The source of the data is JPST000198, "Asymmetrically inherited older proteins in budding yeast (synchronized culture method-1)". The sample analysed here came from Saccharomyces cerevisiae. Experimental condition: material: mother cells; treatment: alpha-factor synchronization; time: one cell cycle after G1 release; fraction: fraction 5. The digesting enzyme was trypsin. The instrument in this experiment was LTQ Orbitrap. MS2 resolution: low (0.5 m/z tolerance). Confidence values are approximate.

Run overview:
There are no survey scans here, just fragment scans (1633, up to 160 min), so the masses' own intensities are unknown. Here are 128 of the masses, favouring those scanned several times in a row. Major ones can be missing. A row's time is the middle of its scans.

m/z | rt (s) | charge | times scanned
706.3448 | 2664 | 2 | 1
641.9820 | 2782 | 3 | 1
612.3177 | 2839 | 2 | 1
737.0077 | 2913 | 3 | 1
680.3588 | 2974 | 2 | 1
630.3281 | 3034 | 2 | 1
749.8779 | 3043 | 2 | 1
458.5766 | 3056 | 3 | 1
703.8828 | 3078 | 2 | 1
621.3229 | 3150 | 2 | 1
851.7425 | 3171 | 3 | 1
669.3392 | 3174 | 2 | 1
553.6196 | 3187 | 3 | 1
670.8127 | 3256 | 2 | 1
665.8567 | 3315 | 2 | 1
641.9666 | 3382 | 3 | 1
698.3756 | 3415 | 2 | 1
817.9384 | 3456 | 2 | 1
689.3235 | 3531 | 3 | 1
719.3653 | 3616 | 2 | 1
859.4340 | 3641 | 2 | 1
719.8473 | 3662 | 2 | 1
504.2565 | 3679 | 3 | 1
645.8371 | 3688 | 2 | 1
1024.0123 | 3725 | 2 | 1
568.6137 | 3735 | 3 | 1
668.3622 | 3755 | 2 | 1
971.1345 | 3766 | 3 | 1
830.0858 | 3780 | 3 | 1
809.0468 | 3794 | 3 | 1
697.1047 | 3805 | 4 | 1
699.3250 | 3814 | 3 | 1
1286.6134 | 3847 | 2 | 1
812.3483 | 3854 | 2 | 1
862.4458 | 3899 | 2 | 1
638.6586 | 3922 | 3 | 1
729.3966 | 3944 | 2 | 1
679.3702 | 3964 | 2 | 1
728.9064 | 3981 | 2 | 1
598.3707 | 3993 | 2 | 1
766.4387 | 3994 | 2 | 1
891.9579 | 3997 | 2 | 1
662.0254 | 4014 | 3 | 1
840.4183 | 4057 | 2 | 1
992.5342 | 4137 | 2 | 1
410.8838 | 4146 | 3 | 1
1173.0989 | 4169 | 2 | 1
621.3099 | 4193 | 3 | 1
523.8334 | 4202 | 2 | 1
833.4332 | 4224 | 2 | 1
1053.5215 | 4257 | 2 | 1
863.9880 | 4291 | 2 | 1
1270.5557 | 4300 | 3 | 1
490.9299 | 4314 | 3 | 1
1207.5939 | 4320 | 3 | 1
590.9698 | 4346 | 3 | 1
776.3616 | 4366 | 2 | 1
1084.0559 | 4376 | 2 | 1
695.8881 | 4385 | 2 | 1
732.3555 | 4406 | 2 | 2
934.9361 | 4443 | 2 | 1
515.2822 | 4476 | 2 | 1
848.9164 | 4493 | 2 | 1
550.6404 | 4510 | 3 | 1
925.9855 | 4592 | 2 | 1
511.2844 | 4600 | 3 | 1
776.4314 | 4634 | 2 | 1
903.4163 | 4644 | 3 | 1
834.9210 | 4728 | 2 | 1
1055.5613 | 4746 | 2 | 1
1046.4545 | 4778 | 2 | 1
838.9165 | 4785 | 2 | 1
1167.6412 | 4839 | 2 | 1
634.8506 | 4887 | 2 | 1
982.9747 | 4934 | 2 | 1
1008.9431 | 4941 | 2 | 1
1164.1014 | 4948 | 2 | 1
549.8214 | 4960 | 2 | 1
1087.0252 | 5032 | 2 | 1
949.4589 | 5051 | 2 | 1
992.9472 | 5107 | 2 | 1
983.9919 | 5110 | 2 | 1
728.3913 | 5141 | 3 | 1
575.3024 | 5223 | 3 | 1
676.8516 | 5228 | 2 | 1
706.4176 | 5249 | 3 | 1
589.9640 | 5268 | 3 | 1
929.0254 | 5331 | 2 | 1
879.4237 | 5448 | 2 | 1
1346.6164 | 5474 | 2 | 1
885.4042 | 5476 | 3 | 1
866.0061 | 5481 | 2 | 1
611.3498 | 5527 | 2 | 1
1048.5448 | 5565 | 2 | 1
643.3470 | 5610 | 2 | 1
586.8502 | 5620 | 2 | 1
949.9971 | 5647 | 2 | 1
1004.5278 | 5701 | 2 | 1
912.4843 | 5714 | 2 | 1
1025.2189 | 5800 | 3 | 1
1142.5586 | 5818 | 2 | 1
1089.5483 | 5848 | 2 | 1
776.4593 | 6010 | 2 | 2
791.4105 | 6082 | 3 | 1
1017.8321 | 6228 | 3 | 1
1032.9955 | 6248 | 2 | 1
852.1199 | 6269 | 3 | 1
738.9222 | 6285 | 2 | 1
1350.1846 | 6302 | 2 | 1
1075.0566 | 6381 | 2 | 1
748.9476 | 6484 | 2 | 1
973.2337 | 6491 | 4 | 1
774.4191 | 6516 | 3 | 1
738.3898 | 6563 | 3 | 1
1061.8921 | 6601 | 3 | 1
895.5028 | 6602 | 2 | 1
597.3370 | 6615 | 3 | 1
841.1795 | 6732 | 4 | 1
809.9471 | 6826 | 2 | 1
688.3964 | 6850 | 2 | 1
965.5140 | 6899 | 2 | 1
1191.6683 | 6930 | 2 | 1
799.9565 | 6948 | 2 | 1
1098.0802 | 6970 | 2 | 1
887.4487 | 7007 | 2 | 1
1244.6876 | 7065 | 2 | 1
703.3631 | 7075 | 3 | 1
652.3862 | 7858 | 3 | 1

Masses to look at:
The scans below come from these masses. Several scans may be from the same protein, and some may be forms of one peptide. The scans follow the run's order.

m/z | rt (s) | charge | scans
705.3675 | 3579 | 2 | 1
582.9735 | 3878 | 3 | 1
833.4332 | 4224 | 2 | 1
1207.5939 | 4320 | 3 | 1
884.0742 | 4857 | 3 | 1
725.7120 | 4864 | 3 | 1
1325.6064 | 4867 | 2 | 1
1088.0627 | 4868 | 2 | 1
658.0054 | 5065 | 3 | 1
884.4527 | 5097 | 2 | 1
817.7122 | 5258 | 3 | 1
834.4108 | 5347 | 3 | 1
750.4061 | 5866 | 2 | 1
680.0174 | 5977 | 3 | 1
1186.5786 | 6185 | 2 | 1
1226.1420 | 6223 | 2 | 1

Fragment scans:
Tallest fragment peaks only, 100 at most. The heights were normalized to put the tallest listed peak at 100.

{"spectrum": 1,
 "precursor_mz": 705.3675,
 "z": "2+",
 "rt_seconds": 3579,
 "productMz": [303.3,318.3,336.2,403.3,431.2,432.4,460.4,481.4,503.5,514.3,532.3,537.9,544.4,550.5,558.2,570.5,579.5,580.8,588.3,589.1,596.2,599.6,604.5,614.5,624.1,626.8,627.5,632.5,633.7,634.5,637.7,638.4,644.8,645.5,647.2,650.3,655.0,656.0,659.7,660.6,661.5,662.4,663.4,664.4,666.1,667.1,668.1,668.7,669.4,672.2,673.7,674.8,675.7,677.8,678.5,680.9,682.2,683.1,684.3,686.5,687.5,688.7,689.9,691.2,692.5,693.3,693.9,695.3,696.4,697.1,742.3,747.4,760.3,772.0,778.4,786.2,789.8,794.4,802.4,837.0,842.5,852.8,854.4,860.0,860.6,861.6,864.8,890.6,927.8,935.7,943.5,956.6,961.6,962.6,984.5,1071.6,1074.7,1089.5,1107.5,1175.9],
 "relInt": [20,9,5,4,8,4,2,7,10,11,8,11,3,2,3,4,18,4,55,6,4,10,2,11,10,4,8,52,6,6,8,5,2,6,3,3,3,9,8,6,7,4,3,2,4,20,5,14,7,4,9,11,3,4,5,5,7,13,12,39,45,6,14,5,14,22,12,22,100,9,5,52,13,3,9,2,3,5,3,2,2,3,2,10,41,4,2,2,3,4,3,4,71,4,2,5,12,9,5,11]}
Peak assignments:
- y2, 303.3
- b3-H2O, 318.3
- b3, 336.2
- b4-H2O or y7^2, 431.2
- y4, 503.5
- b5-H2O, 532.3
- y9^2, 537.9
- b5, 550.5
- y10-H2O^2, 579.5
- y10^2, 588.3
- y5-H2O, 614.5
- y11^2, 624.1
- y5, 632.5
- y5 iso1, 633.7
- b6-H2O, 645.5
- precursor-H2O^2, 696.4
- y6, 747.4
- y7-H2O, 842.5
- y7, 860.6
- y7 iso1, 861.6
- y8, 961.6
- y8 iso1, 962.6
- y9, 1074.7
- y10, 1175.9
Call: YATLTIDEAEKR (prob. 0.99)

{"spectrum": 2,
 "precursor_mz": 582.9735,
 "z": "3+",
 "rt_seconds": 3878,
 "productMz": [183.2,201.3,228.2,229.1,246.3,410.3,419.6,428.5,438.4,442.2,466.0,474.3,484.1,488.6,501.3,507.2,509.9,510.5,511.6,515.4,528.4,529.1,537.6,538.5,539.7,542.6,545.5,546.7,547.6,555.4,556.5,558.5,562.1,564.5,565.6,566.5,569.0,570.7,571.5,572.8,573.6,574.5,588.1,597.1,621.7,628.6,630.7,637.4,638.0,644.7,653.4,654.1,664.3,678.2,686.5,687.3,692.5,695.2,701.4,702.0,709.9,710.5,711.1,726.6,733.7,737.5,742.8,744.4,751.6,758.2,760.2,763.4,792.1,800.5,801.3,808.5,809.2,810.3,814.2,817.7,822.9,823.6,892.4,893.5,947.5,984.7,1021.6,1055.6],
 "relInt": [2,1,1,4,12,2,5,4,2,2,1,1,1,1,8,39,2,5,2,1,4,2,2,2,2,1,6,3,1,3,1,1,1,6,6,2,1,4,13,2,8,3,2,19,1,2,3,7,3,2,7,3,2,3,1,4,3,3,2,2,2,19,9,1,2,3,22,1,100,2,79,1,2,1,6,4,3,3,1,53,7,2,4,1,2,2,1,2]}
Peak assignments:
- y2, 246.3
- y7^2, 428.5
- b13^3 or y13-H2O^3, 501.3
- y13^3, 507.2
- b5, 555.4
- b5 iso1, 556.5
- y10^2, 597.1
- y11^2, 653.4
- b6, 692.5
- y12^2, 710.5
- b13-H2O^2 or b13-NH3^2, 742.8
- b13^2, 751.6
- y13^2, 760.2
- y14^2, 817.7
- b8, 892.4
- b8 iso1, 893.5
Call: IDVNIHAEEHTIEVK (prob. 0.99)

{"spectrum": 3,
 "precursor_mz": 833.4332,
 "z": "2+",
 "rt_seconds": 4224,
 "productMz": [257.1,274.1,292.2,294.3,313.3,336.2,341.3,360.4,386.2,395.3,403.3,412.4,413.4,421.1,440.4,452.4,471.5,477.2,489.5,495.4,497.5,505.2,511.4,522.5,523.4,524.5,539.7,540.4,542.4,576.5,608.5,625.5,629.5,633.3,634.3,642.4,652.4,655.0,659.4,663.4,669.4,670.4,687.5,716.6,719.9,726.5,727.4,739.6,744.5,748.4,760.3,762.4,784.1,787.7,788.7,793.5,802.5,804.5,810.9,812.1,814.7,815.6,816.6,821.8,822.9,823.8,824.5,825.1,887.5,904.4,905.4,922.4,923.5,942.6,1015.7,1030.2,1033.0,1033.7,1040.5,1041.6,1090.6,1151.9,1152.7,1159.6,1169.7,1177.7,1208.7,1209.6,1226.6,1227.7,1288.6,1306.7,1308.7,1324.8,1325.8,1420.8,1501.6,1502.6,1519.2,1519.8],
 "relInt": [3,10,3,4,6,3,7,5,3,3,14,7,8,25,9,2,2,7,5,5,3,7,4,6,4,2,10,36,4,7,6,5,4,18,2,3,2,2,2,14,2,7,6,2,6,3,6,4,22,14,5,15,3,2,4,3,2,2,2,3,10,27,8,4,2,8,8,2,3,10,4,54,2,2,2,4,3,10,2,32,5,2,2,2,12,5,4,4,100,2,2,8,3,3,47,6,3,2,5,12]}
Peak assignments:
- a4, 313.3
- b4, 341.3
- a5, 412.4
- b5, 440.4
- y4, 495.4
- b6, 497.5
- b7-NH3, 608.5
- b7, 625.5
- y12^2, 663.4
- y13^2, 719.9
- y14^2, 748.4
- y15^2, 784.1
- y9, 1041.6
- y10-NH3, 1152.7
- y10, 1169.7
- y11-H2O, 1208.7
- y11, 1226.6
- y11 iso1, 1227.7
- y12, 1325.8
- y13-H2O, 1420.8
Call: VAGIVGQLC[Carbamidomethyl]EGSENVK[Label:13C(6)] (prob. 0.99)

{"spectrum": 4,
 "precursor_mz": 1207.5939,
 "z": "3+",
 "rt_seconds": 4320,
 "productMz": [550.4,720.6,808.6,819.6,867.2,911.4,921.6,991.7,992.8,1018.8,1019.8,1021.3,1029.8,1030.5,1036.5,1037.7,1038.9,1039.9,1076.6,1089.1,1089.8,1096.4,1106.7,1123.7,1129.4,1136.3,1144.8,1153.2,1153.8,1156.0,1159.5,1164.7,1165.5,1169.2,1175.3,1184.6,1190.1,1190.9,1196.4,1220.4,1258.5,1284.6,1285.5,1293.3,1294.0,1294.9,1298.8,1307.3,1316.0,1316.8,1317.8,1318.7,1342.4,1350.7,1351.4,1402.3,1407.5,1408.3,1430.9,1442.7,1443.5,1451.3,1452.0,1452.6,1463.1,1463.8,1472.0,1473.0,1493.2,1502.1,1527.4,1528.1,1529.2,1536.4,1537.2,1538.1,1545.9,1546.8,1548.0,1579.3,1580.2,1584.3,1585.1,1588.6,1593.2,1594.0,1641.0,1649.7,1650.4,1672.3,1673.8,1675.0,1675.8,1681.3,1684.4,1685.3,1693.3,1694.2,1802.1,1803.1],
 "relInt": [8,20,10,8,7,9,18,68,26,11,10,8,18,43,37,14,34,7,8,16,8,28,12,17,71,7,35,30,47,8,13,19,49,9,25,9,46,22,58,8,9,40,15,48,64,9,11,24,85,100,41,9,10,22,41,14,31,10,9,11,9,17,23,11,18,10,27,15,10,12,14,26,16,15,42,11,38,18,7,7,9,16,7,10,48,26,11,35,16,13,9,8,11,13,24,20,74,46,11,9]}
Peak assignments:
- b5, 550.4
- y7, 720.6
- b7, 808.6
- y8, 819.6
- y17^2, 867.2
- b8, 921.6
- y10, 991.7
- y10 iso1, 992.8
- b9, 1036.5
- b9 iso1, 1037.7
- y20^2, 1038.9
- b19^2, 1089.1
- y21^2, 1096.4
- y11, 1106.7
- b20^2, 1153.2
- y22^2, 1164.7
- b10, 1165.5
- b22^2, 1258.5
- y24^2, 1293.3
- y13-H2O, 1298.8
- b23^2, 1316.0
- y13, 1316.8
- y13 iso1, 1317.8
- y25^2, 1350.7
- y26^2, 1407.5
- b12, 1430.9
- b26^2, 1451.3
- y27^2, 1472.0
- b27^2, 1502.1
- y28^2, 1536.4
- b28^2, 1537.2
- b13, 1545.9
- b13 iso1, 1546.8
- y29^2, 1593.2
- y30^2, 1649.7
- b14, 1673.8
- y31^2, 1693.3
- b15 or y18-H2O, 1802.1
Call: VHSIIEEIDEQHDQQSSSNKPIDTAVTATSVNK (prob. 0.99)

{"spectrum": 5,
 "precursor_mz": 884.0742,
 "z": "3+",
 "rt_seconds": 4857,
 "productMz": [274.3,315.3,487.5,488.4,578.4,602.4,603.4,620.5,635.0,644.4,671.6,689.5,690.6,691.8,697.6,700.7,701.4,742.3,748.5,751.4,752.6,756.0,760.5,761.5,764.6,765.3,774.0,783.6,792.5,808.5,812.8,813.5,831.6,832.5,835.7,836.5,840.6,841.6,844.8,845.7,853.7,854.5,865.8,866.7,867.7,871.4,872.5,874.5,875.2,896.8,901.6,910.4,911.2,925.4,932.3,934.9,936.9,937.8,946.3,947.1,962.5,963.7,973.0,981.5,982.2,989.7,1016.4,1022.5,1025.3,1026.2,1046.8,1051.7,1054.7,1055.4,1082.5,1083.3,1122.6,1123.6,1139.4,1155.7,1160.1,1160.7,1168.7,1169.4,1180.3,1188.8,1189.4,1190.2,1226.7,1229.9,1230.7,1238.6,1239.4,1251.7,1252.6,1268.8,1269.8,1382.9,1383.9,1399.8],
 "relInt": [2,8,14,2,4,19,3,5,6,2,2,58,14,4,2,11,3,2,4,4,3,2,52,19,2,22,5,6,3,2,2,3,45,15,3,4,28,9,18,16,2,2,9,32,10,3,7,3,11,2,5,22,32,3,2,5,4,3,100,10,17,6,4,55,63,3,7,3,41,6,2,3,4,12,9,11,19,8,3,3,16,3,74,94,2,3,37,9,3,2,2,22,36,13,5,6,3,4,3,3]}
Peak assignments:
- y2, 274.3
- b3, 315.3
- y4, 487.5
- y4 iso1, 488.4
- b11^2, 578.4
- y5, 602.4
- b6, 620.5
- b12^2, 635.0
- y6, 689.5
- y6 iso1, 690.6
- b13^2, 700.7
- y13^2, 748.5
- y7, 760.5
- y7 iso1, 761.5
- b14^2, 765.3
- b7, 783.6
- y8-H2O, 813.5
- y8, 831.6
- y8 iso1, 832.5
- b15^2, 844.8
- b16^2, 910.4
- b17^2, 946.3
- y9, 962.5
- y9 iso1, 963.7
- b18^2, 981.5
- b19^2, 1025.3
- y19^2, 1051.7
- b20^2, 1082.5
- y10, 1122.6
- y10 iso1, 1123.6
- b11, 1155.7
- y21^2, 1168.7
- b22^2, 1189.4
- b23^2, 1238.6
- y11, 1251.7
- y11 iso1, 1252.6
- b12, 1268.8
- b12 iso1, 1269.8
- b13, 1399.8
Call: AKDPHAYISGDIMEC[Carbamidomethyl]MAASDNVVR (prob. 0.99)

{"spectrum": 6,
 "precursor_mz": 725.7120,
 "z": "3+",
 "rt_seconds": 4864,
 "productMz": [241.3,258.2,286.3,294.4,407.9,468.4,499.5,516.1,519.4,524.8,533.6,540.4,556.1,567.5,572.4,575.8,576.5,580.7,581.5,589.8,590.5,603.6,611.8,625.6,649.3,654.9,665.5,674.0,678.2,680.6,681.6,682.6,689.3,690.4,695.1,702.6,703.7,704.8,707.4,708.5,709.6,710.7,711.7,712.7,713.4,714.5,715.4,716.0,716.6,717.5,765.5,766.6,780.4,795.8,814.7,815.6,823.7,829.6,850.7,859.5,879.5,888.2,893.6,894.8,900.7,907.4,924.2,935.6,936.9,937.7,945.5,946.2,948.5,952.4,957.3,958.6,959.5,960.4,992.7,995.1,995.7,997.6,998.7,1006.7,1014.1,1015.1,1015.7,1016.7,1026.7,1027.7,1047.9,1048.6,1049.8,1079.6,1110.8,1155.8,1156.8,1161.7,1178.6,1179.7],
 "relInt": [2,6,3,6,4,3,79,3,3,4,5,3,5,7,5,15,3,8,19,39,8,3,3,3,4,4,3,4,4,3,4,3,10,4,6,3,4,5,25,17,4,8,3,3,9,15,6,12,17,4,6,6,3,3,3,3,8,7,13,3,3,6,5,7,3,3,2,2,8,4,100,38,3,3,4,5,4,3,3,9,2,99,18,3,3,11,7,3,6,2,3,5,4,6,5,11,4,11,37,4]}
Peak assignments:
- b2, 286.3
- y9^2, 499.5
- b10-H2O^2, 580.7
- b10^2, 589.8
- y7, 829.6
- y17^2, 945.5
- b8, 952.4
- y18^2, 995.1
- y9, 997.6
- y9 iso1, 998.7
- b18^2, 1015.1
- b10, 1178.6
- b10 iso1, 1179.7
Call: WVDENGNHLLPANNVELIK (prob. 0.99)

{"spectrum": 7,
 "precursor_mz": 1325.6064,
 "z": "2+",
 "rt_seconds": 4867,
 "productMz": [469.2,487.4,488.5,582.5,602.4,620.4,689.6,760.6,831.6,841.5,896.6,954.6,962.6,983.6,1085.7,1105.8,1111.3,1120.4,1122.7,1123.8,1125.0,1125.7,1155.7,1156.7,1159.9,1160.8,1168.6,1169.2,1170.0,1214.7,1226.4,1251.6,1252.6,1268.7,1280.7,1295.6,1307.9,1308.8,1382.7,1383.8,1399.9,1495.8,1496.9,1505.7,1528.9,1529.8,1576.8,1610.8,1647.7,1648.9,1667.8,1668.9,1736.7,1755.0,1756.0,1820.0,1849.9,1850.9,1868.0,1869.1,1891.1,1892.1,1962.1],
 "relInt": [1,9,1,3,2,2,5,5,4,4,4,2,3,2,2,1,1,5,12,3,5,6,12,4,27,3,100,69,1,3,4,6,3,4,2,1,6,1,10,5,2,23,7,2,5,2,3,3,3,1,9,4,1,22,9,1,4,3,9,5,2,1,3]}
Same neutral mass as scan 5, at another charge and at about the same time. Recurring here: that scan's y4, y6, y7, y8, y9, y10, y11 and y21^2.
Peak assignments:
- y4, 487.4
- y4 iso1, 488.5
- b6, 620.4
- y6, 689.6
- y7, 760.6
- y8, 831.6
- b8, 896.6
- y9, 962.6
- b9, 983.6
- y10, 1122.7
- y10 iso1, 1123.8
- b11, 1155.7
- b11 iso1, 1156.7
- y21-H2O^2, 1159.9
- y21^2, 1168.6
- y22^2, 1226.4
- y11, 1251.6
- y11 iso1, 1252.6
- b12, 1268.7
- y12, 1382.7
- y12 iso1, 1383.8
- b13, 1399.9
- y13, 1495.8
- y13 iso1, 1496.9
- b14, 1528.9
- b14 iso1, 1529.8
- y14, 1610.8
- y15, 1667.8
- y15 iso1, 1668.9
- y16, 1755.0
- y16 iso1, 1756.0
- b16, 1820.0
- y17-H2O, 1849.9
- y17, 1868.0
- y17 iso1, 1869.1
- b17, 1891.1
- b17 iso1, 1892.1
- b18, 1962.1
Call: AKDPHAYISGDIMEC[Carbamidomethyl]MAASDNVVR (prob. 0.99)

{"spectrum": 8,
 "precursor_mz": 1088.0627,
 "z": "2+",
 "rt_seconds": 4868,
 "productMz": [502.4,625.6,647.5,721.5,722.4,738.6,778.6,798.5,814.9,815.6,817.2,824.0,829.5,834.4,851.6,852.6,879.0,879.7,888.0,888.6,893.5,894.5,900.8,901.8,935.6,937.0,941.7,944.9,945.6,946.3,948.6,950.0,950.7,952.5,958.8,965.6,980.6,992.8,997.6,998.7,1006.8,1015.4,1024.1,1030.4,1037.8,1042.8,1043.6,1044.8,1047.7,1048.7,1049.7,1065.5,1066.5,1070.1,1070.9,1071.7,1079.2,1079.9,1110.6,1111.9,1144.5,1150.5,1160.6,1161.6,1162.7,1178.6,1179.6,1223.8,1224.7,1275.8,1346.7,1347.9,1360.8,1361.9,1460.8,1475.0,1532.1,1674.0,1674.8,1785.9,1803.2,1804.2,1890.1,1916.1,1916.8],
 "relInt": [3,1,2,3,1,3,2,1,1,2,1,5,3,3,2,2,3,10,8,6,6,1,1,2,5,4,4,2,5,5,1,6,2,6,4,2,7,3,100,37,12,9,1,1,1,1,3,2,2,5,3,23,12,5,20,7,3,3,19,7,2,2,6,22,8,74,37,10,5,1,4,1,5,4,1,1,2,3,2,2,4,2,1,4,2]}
The same neutral mass as scan 6, at another charge and at about the same time. The peaks in common include that scan's b8, b10, b18^2, y7, y9 and y17^2.
Peak assignments:
- y4, 502.4
- y7, 829.5
- y16-H2O^2, 879.0
- y16^2, 888.0
- y17^2, 945.6
- b8, 952.5
- y9-NH3, 980.6
- y9, 997.6
- y9 iso1, 998.7
- b18^2, 1015.4
- b9, 1065.5
- b9 iso1, 1066.5
- precursor-H2O^2, 1079.2
- y10, 1110.6
- b10-H2O, 1160.6
- b10-NH3, 1161.6
- b10-NH3 iso1, 1162.7
- b10, 1178.6
- b10 iso1, 1179.6
- y11, 1223.8
- y11 iso1, 1224.7
- b12, 1346.7
- b12 iso1, 1347.9
- y12, 1360.8
- y12 iso1, 1361.9
- b17, 1916.1
Call: WVDENGNHLLPANNVELIK (prob. 0.99)

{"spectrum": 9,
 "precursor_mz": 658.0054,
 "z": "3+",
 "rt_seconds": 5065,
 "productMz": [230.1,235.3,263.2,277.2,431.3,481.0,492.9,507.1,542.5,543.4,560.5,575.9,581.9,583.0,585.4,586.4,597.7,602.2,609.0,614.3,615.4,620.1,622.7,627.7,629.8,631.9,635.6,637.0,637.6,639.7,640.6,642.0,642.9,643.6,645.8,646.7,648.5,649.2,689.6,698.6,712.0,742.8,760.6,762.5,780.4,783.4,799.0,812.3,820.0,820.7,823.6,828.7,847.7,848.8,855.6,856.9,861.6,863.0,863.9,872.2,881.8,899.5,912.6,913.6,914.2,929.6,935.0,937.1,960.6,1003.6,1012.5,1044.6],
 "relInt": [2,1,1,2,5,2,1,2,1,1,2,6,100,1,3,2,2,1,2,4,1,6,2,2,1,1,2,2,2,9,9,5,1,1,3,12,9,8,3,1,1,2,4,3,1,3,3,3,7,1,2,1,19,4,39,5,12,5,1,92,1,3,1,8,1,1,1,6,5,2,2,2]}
Peak assignments:
- y7^2, 431.3
- b9^2, 507.1
- y15^3, 581.9
- y5, 689.6
- y6, 760.6
- y14^2, 823.6
- y7, 861.6
- y15^2, 872.2
- b8, 899.5
- b16^2, 913.6
- y8, 960.6
- b9, 1012.5
Call: NDPSLDKEIVTAEHYLK (prob. 0.99)

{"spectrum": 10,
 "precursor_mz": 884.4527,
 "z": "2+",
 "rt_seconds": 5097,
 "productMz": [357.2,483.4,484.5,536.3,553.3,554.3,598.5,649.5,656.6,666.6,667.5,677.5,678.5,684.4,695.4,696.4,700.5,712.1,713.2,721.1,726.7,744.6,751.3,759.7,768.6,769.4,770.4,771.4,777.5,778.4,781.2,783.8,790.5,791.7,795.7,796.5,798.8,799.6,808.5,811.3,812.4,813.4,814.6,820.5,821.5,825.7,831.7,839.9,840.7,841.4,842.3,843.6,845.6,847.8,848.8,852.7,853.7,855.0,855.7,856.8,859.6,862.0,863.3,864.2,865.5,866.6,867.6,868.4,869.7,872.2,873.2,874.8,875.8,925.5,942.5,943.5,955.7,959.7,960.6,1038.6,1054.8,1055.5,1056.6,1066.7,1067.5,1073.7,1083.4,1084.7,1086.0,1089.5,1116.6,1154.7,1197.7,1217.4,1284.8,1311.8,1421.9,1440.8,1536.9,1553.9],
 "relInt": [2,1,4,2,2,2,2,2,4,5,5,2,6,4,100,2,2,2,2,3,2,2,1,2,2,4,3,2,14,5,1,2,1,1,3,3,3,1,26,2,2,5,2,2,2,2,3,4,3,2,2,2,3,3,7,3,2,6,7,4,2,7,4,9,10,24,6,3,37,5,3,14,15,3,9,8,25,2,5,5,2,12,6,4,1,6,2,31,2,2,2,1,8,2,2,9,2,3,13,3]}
Peak assignments:
- y4, 484.5
- b5-NH3, 554.3
- y5, 598.5
- b6-H2O, 666.6
- y6-H2O, 677.5
- y6-NH3, 678.5
- b6, 684.4
- y6, 695.4
- y6 iso1, 696.4
- y12^2, 721.1
- y13^2, 777.5
- b7-NH3, 796.5
- y7, 808.5
- b7, 813.4
- b7 iso1, 814.6
- precursor-H2O^2, 875.8
- b8-H2O, 942.5
- y8, 955.7
- b8, 960.6
- y9-H2O, 1066.7
- b9, 1073.7
- y9, 1084.7
- y10, 1197.7
- b11, 1284.8
- y11, 1311.8
- b12, 1421.9
- y12, 1440.8
- b13, 1536.9
- y13, 1553.9
Call: TILENIEFLPNHDGR (prob. 0.99)

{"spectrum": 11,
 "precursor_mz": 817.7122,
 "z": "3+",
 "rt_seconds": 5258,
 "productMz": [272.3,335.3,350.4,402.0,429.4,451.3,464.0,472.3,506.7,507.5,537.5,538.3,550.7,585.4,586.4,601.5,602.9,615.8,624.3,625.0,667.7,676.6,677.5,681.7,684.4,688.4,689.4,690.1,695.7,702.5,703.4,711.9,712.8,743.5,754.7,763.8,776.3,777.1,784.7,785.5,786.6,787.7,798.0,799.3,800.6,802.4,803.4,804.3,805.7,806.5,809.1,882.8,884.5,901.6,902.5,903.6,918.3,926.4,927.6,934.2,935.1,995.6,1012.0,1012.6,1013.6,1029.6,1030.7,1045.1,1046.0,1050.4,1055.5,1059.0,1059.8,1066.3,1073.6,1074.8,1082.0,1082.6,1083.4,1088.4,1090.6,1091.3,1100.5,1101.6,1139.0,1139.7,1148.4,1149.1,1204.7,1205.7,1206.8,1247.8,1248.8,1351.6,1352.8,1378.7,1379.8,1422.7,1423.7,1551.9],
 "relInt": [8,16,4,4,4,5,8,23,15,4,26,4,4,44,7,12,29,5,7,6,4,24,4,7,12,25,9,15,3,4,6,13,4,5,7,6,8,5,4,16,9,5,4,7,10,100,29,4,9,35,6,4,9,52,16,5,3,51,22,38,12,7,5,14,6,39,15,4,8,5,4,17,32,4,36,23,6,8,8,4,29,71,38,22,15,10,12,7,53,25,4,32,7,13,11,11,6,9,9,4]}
Peak assignments:
- b2, 272.3
- y2, 335.3
- y7^2, 451.3
- b8^2, 464.0
- y3, 472.3
- b9^2, 537.5
- b5, 585.4
- b5 iso1, 586.4
- y4, 601.5
- b10^2, 602.9
- y10^2, 624.3
- b11^2, 676.6
- b6, 684.4
- y5, 688.4
- y5 iso1, 689.4
- y11^2, 690.1
- b12^2, 711.9
- b13^2, 776.3
- a7, 785.5
- y6, 802.4
- y6 iso1, 803.4
- b15^2, 882.8
- y14^2 or y7-NH3, 884.5
- y7, 901.6
- y7 iso1, 902.5
- b16^2 or b8, 926.4
- y15^2, 934.2
- y8-NH3, 1012.6
- y8-NH3 iso1, 1013.6
- y8, 1029.6
- y8 iso1, 1030.7
- b18^2, 1059.0
- b9, 1073.6
- b9 iso1, 1074.8
- y9-H2O, 1082.6
- y18^2, 1090.6
- y9, 1100.5
- y9 iso1, 1101.6
- y19^2, 1148.4
- b10, 1204.7
- b10 iso1, 1205.7
- y10, 1247.8
- y10 iso1, 1248.8
- b11, 1351.6
- b11 iso1, 1352.8
- y11, 1378.7
- y11 iso1, 1379.8
- b12, 1422.7
- b12 iso1, 1423.7
Call: RDPTDVELFMFAQVNSEHC[Carbamidomethyl]R (prob. 0.99)

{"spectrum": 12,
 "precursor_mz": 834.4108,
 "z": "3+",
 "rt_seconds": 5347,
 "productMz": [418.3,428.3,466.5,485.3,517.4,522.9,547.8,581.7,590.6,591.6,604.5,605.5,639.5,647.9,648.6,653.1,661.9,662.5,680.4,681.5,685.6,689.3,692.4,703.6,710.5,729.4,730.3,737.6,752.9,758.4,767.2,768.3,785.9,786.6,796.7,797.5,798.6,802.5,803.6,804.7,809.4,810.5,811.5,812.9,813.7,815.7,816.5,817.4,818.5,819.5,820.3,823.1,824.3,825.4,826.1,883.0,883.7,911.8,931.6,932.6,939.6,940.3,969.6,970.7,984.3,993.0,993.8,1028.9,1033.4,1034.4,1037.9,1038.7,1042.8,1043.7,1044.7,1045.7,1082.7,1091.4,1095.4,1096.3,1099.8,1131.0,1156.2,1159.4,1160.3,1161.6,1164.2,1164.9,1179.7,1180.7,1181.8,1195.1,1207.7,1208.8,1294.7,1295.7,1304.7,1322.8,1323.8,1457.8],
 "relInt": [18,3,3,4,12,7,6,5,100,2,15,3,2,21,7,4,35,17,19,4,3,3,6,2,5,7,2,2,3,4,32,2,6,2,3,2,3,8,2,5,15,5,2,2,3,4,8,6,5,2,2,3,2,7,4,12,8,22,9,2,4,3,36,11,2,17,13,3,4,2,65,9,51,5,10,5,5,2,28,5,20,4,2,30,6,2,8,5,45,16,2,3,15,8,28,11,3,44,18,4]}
Peak assignments:
- y3, 418.3
- y4, 517.4
- y9^2, 590.6
- b10^2 or b5, 604.5
- y10^2, 647.9
- b11^2, 661.9
- y5, 680.4
- y5 iso1, 681.5
- b6, 703.6
- b12^2, 710.5
- b13^2, 767.2
- b7, 802.5
- b7 iso1, 803.6
- y6, 809.4
- y6 iso1, 810.5
- b15^2, 911.8
- b8, 931.6
- b8 iso1, 932.6
- y7, 969.6
- y7 iso1, 970.7
- b16^2, 993.0
- b17^2, 1042.8
- b9, 1044.7
- b9 iso1, 1045.7
- y8, 1082.7
- b18^2, 1099.8
- b19^2, 1164.2
- y9, 1179.7
- y9 iso1, 1180.7
- b10, 1207.7
- b10 iso1, 1208.8
- y10, 1294.7
- y10 iso1, 1295.7
- b11-H2O, 1304.7
- b11, 1322.8
- b11 iso1, 1323.8
- y11, 1457.8
Call: LPHQQVVELYDPIC[Carbamidomethyl]EYVNER (prob. 0.99)

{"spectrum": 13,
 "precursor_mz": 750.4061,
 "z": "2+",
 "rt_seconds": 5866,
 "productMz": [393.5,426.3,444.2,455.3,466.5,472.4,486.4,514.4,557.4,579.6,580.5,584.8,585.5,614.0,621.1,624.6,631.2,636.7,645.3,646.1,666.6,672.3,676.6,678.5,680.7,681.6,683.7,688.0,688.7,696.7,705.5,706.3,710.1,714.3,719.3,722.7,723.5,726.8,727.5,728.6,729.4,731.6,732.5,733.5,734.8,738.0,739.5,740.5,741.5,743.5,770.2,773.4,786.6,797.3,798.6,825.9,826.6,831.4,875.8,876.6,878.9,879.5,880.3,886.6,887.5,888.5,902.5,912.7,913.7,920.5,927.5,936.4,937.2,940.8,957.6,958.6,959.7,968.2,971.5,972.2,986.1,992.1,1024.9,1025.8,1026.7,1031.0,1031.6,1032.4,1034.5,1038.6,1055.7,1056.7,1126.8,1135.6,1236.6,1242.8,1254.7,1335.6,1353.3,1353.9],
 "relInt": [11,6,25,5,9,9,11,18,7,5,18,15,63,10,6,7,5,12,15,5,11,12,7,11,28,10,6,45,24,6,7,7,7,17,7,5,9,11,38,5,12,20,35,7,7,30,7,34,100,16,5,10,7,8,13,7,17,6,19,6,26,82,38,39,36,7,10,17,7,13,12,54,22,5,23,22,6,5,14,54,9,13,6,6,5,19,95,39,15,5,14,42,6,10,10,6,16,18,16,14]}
Peak assignments:
- b5-H2O, 426.3
- b5, 444.2
- y4, 466.5
- y5, 580.5
- y12^2, 678.5
- y6, 727.5
- y6 iso1, 728.6
- precursor-H2O^2, 741.5
- b8, 773.4
- y7, 798.6
- b9-H2O, 902.5
- b9, 920.5
- y8, 927.5
- b10, 1034.5
- y9-H2O, 1038.6
- y9, 1056.7
- b11, 1135.6
- y11, 1242.8
Call: GSISVEEAFNTLVK[Label:13C(6)] (prob. 0.99)

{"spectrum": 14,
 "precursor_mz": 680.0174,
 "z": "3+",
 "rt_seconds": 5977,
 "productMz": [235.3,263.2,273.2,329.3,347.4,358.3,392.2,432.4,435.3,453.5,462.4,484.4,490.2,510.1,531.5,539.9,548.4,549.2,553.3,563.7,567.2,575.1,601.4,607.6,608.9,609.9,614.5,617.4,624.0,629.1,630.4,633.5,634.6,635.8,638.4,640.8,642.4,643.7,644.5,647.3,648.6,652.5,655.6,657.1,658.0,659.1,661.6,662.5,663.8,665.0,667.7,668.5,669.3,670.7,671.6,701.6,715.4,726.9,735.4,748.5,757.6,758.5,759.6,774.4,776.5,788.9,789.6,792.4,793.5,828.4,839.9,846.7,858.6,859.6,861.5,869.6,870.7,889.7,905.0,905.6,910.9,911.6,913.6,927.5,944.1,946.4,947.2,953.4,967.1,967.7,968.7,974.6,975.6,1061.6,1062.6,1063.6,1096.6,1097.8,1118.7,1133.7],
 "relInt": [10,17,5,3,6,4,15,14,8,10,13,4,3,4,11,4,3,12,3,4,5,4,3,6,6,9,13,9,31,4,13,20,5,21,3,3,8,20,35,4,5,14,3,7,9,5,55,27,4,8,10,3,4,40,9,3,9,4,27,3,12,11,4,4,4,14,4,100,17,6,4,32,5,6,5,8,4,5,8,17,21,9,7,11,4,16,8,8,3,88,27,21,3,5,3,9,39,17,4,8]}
Peak assignments:
- b3, 273.2
- y3, 347.4
- b9^2 or y8^2, 453.5
- y4, 462.4
- b12^2, 624.0
- b6, 630.4
- b13^2, 652.5
- b7, 701.6
- y6, 735.4
- y7-H2O, 774.4
- b15^2, 788.9
- y7, 792.4
- y7 iso1, 793.5
- b16^2, 846.7
- b9 or y8, 905.6
- b17^2, 910.9
- b18^2, 946.4
Call: SGKPFIAGFDLIGC[Carbamidomethyl]IDEAK (prob. 0.99)

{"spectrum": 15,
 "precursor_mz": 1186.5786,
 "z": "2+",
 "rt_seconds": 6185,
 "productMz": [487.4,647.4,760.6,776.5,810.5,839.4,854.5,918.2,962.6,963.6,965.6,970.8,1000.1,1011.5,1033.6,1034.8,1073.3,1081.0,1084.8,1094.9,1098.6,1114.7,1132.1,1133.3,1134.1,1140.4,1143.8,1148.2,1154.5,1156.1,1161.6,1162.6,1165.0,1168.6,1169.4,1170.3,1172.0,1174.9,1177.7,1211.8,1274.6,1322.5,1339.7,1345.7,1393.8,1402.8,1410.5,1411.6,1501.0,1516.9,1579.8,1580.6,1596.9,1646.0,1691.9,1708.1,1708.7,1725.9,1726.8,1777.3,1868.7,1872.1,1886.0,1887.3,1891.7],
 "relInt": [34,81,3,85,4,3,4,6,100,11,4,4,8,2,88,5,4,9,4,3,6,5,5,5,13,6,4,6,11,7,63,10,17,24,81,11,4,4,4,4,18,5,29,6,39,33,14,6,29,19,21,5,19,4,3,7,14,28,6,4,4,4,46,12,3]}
Peak assignments:
- y4, 487.4
- y5, 647.4
- y6, 776.5
- b7-NH3, 839.4
- y7, 962.6
- y7 iso1, 963.6
- b8, 970.8
- y8, 1033.6
- y18^2, 1073.3
- b10, 1098.6
- y9, 1161.6
- y9 iso1, 1162.6
- precursor-H2O^2, 1177.7
- b11, 1211.8
- y10, 1274.6
- b12, 1339.7
- y11, 1345.7
- b13-NH3, 1393.8
- y12, 1402.8
- y13, 1516.9
- b14-NH3, 1579.8
- b14-NH3 iso1, 1580.6
- b14, 1596.9
- b15-H2O, 1708.1
- b15-NH3, 1708.7
- b15, 1725.9
- b15 iso1, 1726.8
- y16, 1872.1
- b16, 1886.0
Call: QVIC[Carbamidomethyl]LLENGALQAWEC[Carbamidomethyl]PTNR (prob. 0.99)

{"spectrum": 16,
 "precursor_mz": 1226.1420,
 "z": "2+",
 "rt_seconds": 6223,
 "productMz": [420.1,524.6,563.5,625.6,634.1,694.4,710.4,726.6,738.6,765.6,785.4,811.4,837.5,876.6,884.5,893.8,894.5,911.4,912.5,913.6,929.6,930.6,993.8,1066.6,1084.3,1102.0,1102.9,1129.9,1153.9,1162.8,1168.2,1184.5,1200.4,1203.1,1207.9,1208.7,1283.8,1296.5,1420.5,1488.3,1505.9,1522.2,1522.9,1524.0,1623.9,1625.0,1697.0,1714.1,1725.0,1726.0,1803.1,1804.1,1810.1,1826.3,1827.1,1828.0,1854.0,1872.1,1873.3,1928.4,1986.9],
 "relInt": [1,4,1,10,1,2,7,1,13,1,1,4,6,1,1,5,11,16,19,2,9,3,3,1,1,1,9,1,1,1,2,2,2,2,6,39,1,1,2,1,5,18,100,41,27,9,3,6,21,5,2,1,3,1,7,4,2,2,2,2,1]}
Peak assignments: nothing assigned
Call: not identified

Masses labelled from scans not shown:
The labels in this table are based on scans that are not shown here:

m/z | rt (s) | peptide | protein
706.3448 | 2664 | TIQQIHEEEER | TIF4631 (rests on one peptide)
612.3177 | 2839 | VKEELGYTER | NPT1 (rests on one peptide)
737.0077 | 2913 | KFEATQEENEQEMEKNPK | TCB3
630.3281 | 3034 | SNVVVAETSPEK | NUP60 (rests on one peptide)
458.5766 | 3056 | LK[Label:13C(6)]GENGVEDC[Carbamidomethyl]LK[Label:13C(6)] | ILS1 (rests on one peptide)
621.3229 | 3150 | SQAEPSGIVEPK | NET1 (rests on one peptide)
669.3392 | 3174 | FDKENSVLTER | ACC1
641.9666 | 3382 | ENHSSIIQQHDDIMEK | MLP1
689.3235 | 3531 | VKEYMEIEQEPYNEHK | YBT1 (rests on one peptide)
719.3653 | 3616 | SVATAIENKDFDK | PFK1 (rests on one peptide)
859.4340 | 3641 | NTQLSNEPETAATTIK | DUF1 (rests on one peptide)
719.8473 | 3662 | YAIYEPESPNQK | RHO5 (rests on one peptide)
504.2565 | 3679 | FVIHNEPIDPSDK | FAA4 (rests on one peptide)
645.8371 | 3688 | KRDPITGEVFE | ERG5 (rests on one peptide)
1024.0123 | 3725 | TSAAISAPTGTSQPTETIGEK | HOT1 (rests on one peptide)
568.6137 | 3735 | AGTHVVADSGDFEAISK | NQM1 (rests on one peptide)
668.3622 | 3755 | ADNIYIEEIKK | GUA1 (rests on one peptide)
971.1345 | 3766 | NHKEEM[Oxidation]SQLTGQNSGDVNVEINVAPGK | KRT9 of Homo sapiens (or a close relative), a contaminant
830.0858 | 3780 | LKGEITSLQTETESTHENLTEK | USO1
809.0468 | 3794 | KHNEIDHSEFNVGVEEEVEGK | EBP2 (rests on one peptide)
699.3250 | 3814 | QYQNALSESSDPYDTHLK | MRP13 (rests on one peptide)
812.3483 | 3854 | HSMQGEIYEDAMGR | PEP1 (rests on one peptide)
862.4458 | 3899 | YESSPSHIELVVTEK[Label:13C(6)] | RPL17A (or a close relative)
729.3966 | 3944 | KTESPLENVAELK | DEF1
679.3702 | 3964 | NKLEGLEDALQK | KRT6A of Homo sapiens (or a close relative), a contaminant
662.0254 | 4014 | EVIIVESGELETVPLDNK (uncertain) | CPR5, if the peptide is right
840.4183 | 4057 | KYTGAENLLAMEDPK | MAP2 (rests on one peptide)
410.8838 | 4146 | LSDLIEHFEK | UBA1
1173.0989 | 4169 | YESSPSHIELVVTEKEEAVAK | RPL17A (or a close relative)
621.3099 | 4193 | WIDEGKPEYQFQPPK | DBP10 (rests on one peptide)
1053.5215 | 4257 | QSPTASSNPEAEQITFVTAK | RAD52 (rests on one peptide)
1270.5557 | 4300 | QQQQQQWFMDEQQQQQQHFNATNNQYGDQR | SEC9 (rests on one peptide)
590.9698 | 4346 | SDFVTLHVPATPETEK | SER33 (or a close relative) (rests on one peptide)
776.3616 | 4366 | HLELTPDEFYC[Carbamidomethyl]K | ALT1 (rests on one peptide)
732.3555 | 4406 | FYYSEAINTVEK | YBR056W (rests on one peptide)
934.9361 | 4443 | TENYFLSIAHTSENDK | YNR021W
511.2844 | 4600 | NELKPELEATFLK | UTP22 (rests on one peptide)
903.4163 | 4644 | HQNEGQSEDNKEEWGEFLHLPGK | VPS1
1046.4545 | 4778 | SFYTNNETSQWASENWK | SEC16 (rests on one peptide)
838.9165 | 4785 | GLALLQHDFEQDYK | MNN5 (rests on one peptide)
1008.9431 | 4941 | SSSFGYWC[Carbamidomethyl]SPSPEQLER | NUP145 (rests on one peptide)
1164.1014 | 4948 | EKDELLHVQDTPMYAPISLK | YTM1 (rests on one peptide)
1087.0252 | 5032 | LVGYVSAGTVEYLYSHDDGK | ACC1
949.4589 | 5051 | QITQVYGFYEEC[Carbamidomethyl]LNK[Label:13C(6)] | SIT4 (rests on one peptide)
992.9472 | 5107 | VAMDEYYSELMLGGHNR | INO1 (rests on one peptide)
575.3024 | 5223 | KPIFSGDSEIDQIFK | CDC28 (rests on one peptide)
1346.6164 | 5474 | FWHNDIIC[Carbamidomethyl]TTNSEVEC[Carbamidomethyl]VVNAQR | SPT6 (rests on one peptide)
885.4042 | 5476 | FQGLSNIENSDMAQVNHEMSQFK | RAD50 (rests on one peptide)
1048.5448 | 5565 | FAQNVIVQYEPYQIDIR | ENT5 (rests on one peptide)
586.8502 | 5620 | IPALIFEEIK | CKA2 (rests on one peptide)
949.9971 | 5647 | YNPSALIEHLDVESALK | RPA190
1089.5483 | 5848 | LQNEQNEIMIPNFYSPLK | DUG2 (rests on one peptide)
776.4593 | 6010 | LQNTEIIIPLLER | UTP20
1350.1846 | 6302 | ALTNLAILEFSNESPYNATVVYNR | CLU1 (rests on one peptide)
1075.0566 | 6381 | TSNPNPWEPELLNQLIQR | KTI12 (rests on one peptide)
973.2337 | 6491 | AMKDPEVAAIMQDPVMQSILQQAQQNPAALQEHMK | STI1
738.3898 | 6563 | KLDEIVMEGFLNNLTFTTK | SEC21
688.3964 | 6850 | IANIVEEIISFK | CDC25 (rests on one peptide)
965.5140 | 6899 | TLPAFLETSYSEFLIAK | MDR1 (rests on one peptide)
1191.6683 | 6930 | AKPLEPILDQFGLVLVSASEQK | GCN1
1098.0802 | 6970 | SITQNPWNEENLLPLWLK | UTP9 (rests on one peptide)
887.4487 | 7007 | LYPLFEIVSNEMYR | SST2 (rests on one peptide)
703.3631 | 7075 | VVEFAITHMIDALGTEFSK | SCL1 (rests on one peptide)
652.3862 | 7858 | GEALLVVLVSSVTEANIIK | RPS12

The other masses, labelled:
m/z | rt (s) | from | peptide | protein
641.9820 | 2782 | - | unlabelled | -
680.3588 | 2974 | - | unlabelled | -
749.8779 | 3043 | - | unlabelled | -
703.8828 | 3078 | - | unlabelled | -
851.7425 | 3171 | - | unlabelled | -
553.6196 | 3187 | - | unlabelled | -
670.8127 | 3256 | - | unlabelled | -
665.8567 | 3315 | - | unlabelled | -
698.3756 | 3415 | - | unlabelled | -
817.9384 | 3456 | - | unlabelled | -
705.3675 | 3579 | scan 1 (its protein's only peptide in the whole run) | YATLTIDEAEKR | TFG1 (rests on one peptide)
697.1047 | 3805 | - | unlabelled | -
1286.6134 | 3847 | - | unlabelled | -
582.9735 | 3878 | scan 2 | IDVNIHAEEHTIEVK | TOP2
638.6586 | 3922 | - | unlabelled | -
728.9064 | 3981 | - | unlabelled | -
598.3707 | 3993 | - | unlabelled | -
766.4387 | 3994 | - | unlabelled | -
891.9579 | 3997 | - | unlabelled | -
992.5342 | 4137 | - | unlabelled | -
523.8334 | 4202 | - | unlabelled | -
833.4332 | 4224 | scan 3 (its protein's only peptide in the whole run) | VAGIVGQLC[Carbamidomethyl]EGSENVK[Label:13C(6)] | BUD17 (rests on one peptide)
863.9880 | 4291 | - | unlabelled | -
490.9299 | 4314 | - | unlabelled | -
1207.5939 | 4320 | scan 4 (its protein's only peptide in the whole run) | VHSIIEEIDEQHDQQSSSNKPIDTAVTATSVNK | LOS1 (rests on one peptide)
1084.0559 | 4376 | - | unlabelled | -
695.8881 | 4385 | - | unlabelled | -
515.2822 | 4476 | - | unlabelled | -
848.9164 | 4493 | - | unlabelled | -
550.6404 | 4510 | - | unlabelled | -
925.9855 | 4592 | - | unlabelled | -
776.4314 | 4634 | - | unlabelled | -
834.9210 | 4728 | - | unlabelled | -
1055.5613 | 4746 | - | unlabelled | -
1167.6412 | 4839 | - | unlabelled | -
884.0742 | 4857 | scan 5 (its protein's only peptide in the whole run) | AKDPHAYISGDIMEC[Carbamidomethyl]MAASDNVVR | PMI40 (rests on one peptide)
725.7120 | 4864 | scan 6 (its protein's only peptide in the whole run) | WVDENGNHLLPANNVELIK | CSE1 (rests on one peptide)
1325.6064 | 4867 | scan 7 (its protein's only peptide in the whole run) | AKDPHAYISGDIMEC[Carbamidomethyl]MAASDNVVR | PMI40 (rests on one peptide)
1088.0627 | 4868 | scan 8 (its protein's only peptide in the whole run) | WVDENGNHLLPANNVELIK | CSE1 (rests on one peptide)
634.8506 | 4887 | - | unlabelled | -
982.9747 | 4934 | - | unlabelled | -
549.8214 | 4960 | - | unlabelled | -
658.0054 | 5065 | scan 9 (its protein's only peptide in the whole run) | NDPSLDKEIVTAEHYLK | RGA1 (rests on one peptide)
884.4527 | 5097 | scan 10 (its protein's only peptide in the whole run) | TILENIEFLPNHDGR | SFB2 (rests on one peptide)
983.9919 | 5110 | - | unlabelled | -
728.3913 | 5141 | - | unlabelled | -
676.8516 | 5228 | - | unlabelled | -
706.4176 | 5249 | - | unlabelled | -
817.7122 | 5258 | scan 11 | RDPTDVELFMFAQVNSEHC[Carbamidomethyl]R | ADE6
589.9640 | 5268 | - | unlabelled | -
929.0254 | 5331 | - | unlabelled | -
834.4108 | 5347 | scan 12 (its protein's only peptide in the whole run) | LPHQQVVELYDPIC[Carbamidomethyl]EYVNER | INP52 (rests on one peptide)
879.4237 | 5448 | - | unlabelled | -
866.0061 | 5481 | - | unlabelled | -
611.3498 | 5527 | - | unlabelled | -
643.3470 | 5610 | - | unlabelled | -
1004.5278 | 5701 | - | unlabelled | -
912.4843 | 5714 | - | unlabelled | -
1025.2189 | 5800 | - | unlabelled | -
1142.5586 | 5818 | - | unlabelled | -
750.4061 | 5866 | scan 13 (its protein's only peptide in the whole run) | GSISVEEAFNTLVK[Label:13C(6)] | SDS23 (rests on one peptide)
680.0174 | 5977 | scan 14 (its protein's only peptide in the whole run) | SGKPFIAGFDLIGC[Carbamidomethyl]IDEAK | PUP3 (rests on one peptide)
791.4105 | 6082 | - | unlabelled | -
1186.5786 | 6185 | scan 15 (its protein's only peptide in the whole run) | QVIC[Carbamidomethyl]LLENGALQAWEC[Carbamidomethyl]PTNR | RAV1 (rests on one peptide)
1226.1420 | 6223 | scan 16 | unlabelled | -
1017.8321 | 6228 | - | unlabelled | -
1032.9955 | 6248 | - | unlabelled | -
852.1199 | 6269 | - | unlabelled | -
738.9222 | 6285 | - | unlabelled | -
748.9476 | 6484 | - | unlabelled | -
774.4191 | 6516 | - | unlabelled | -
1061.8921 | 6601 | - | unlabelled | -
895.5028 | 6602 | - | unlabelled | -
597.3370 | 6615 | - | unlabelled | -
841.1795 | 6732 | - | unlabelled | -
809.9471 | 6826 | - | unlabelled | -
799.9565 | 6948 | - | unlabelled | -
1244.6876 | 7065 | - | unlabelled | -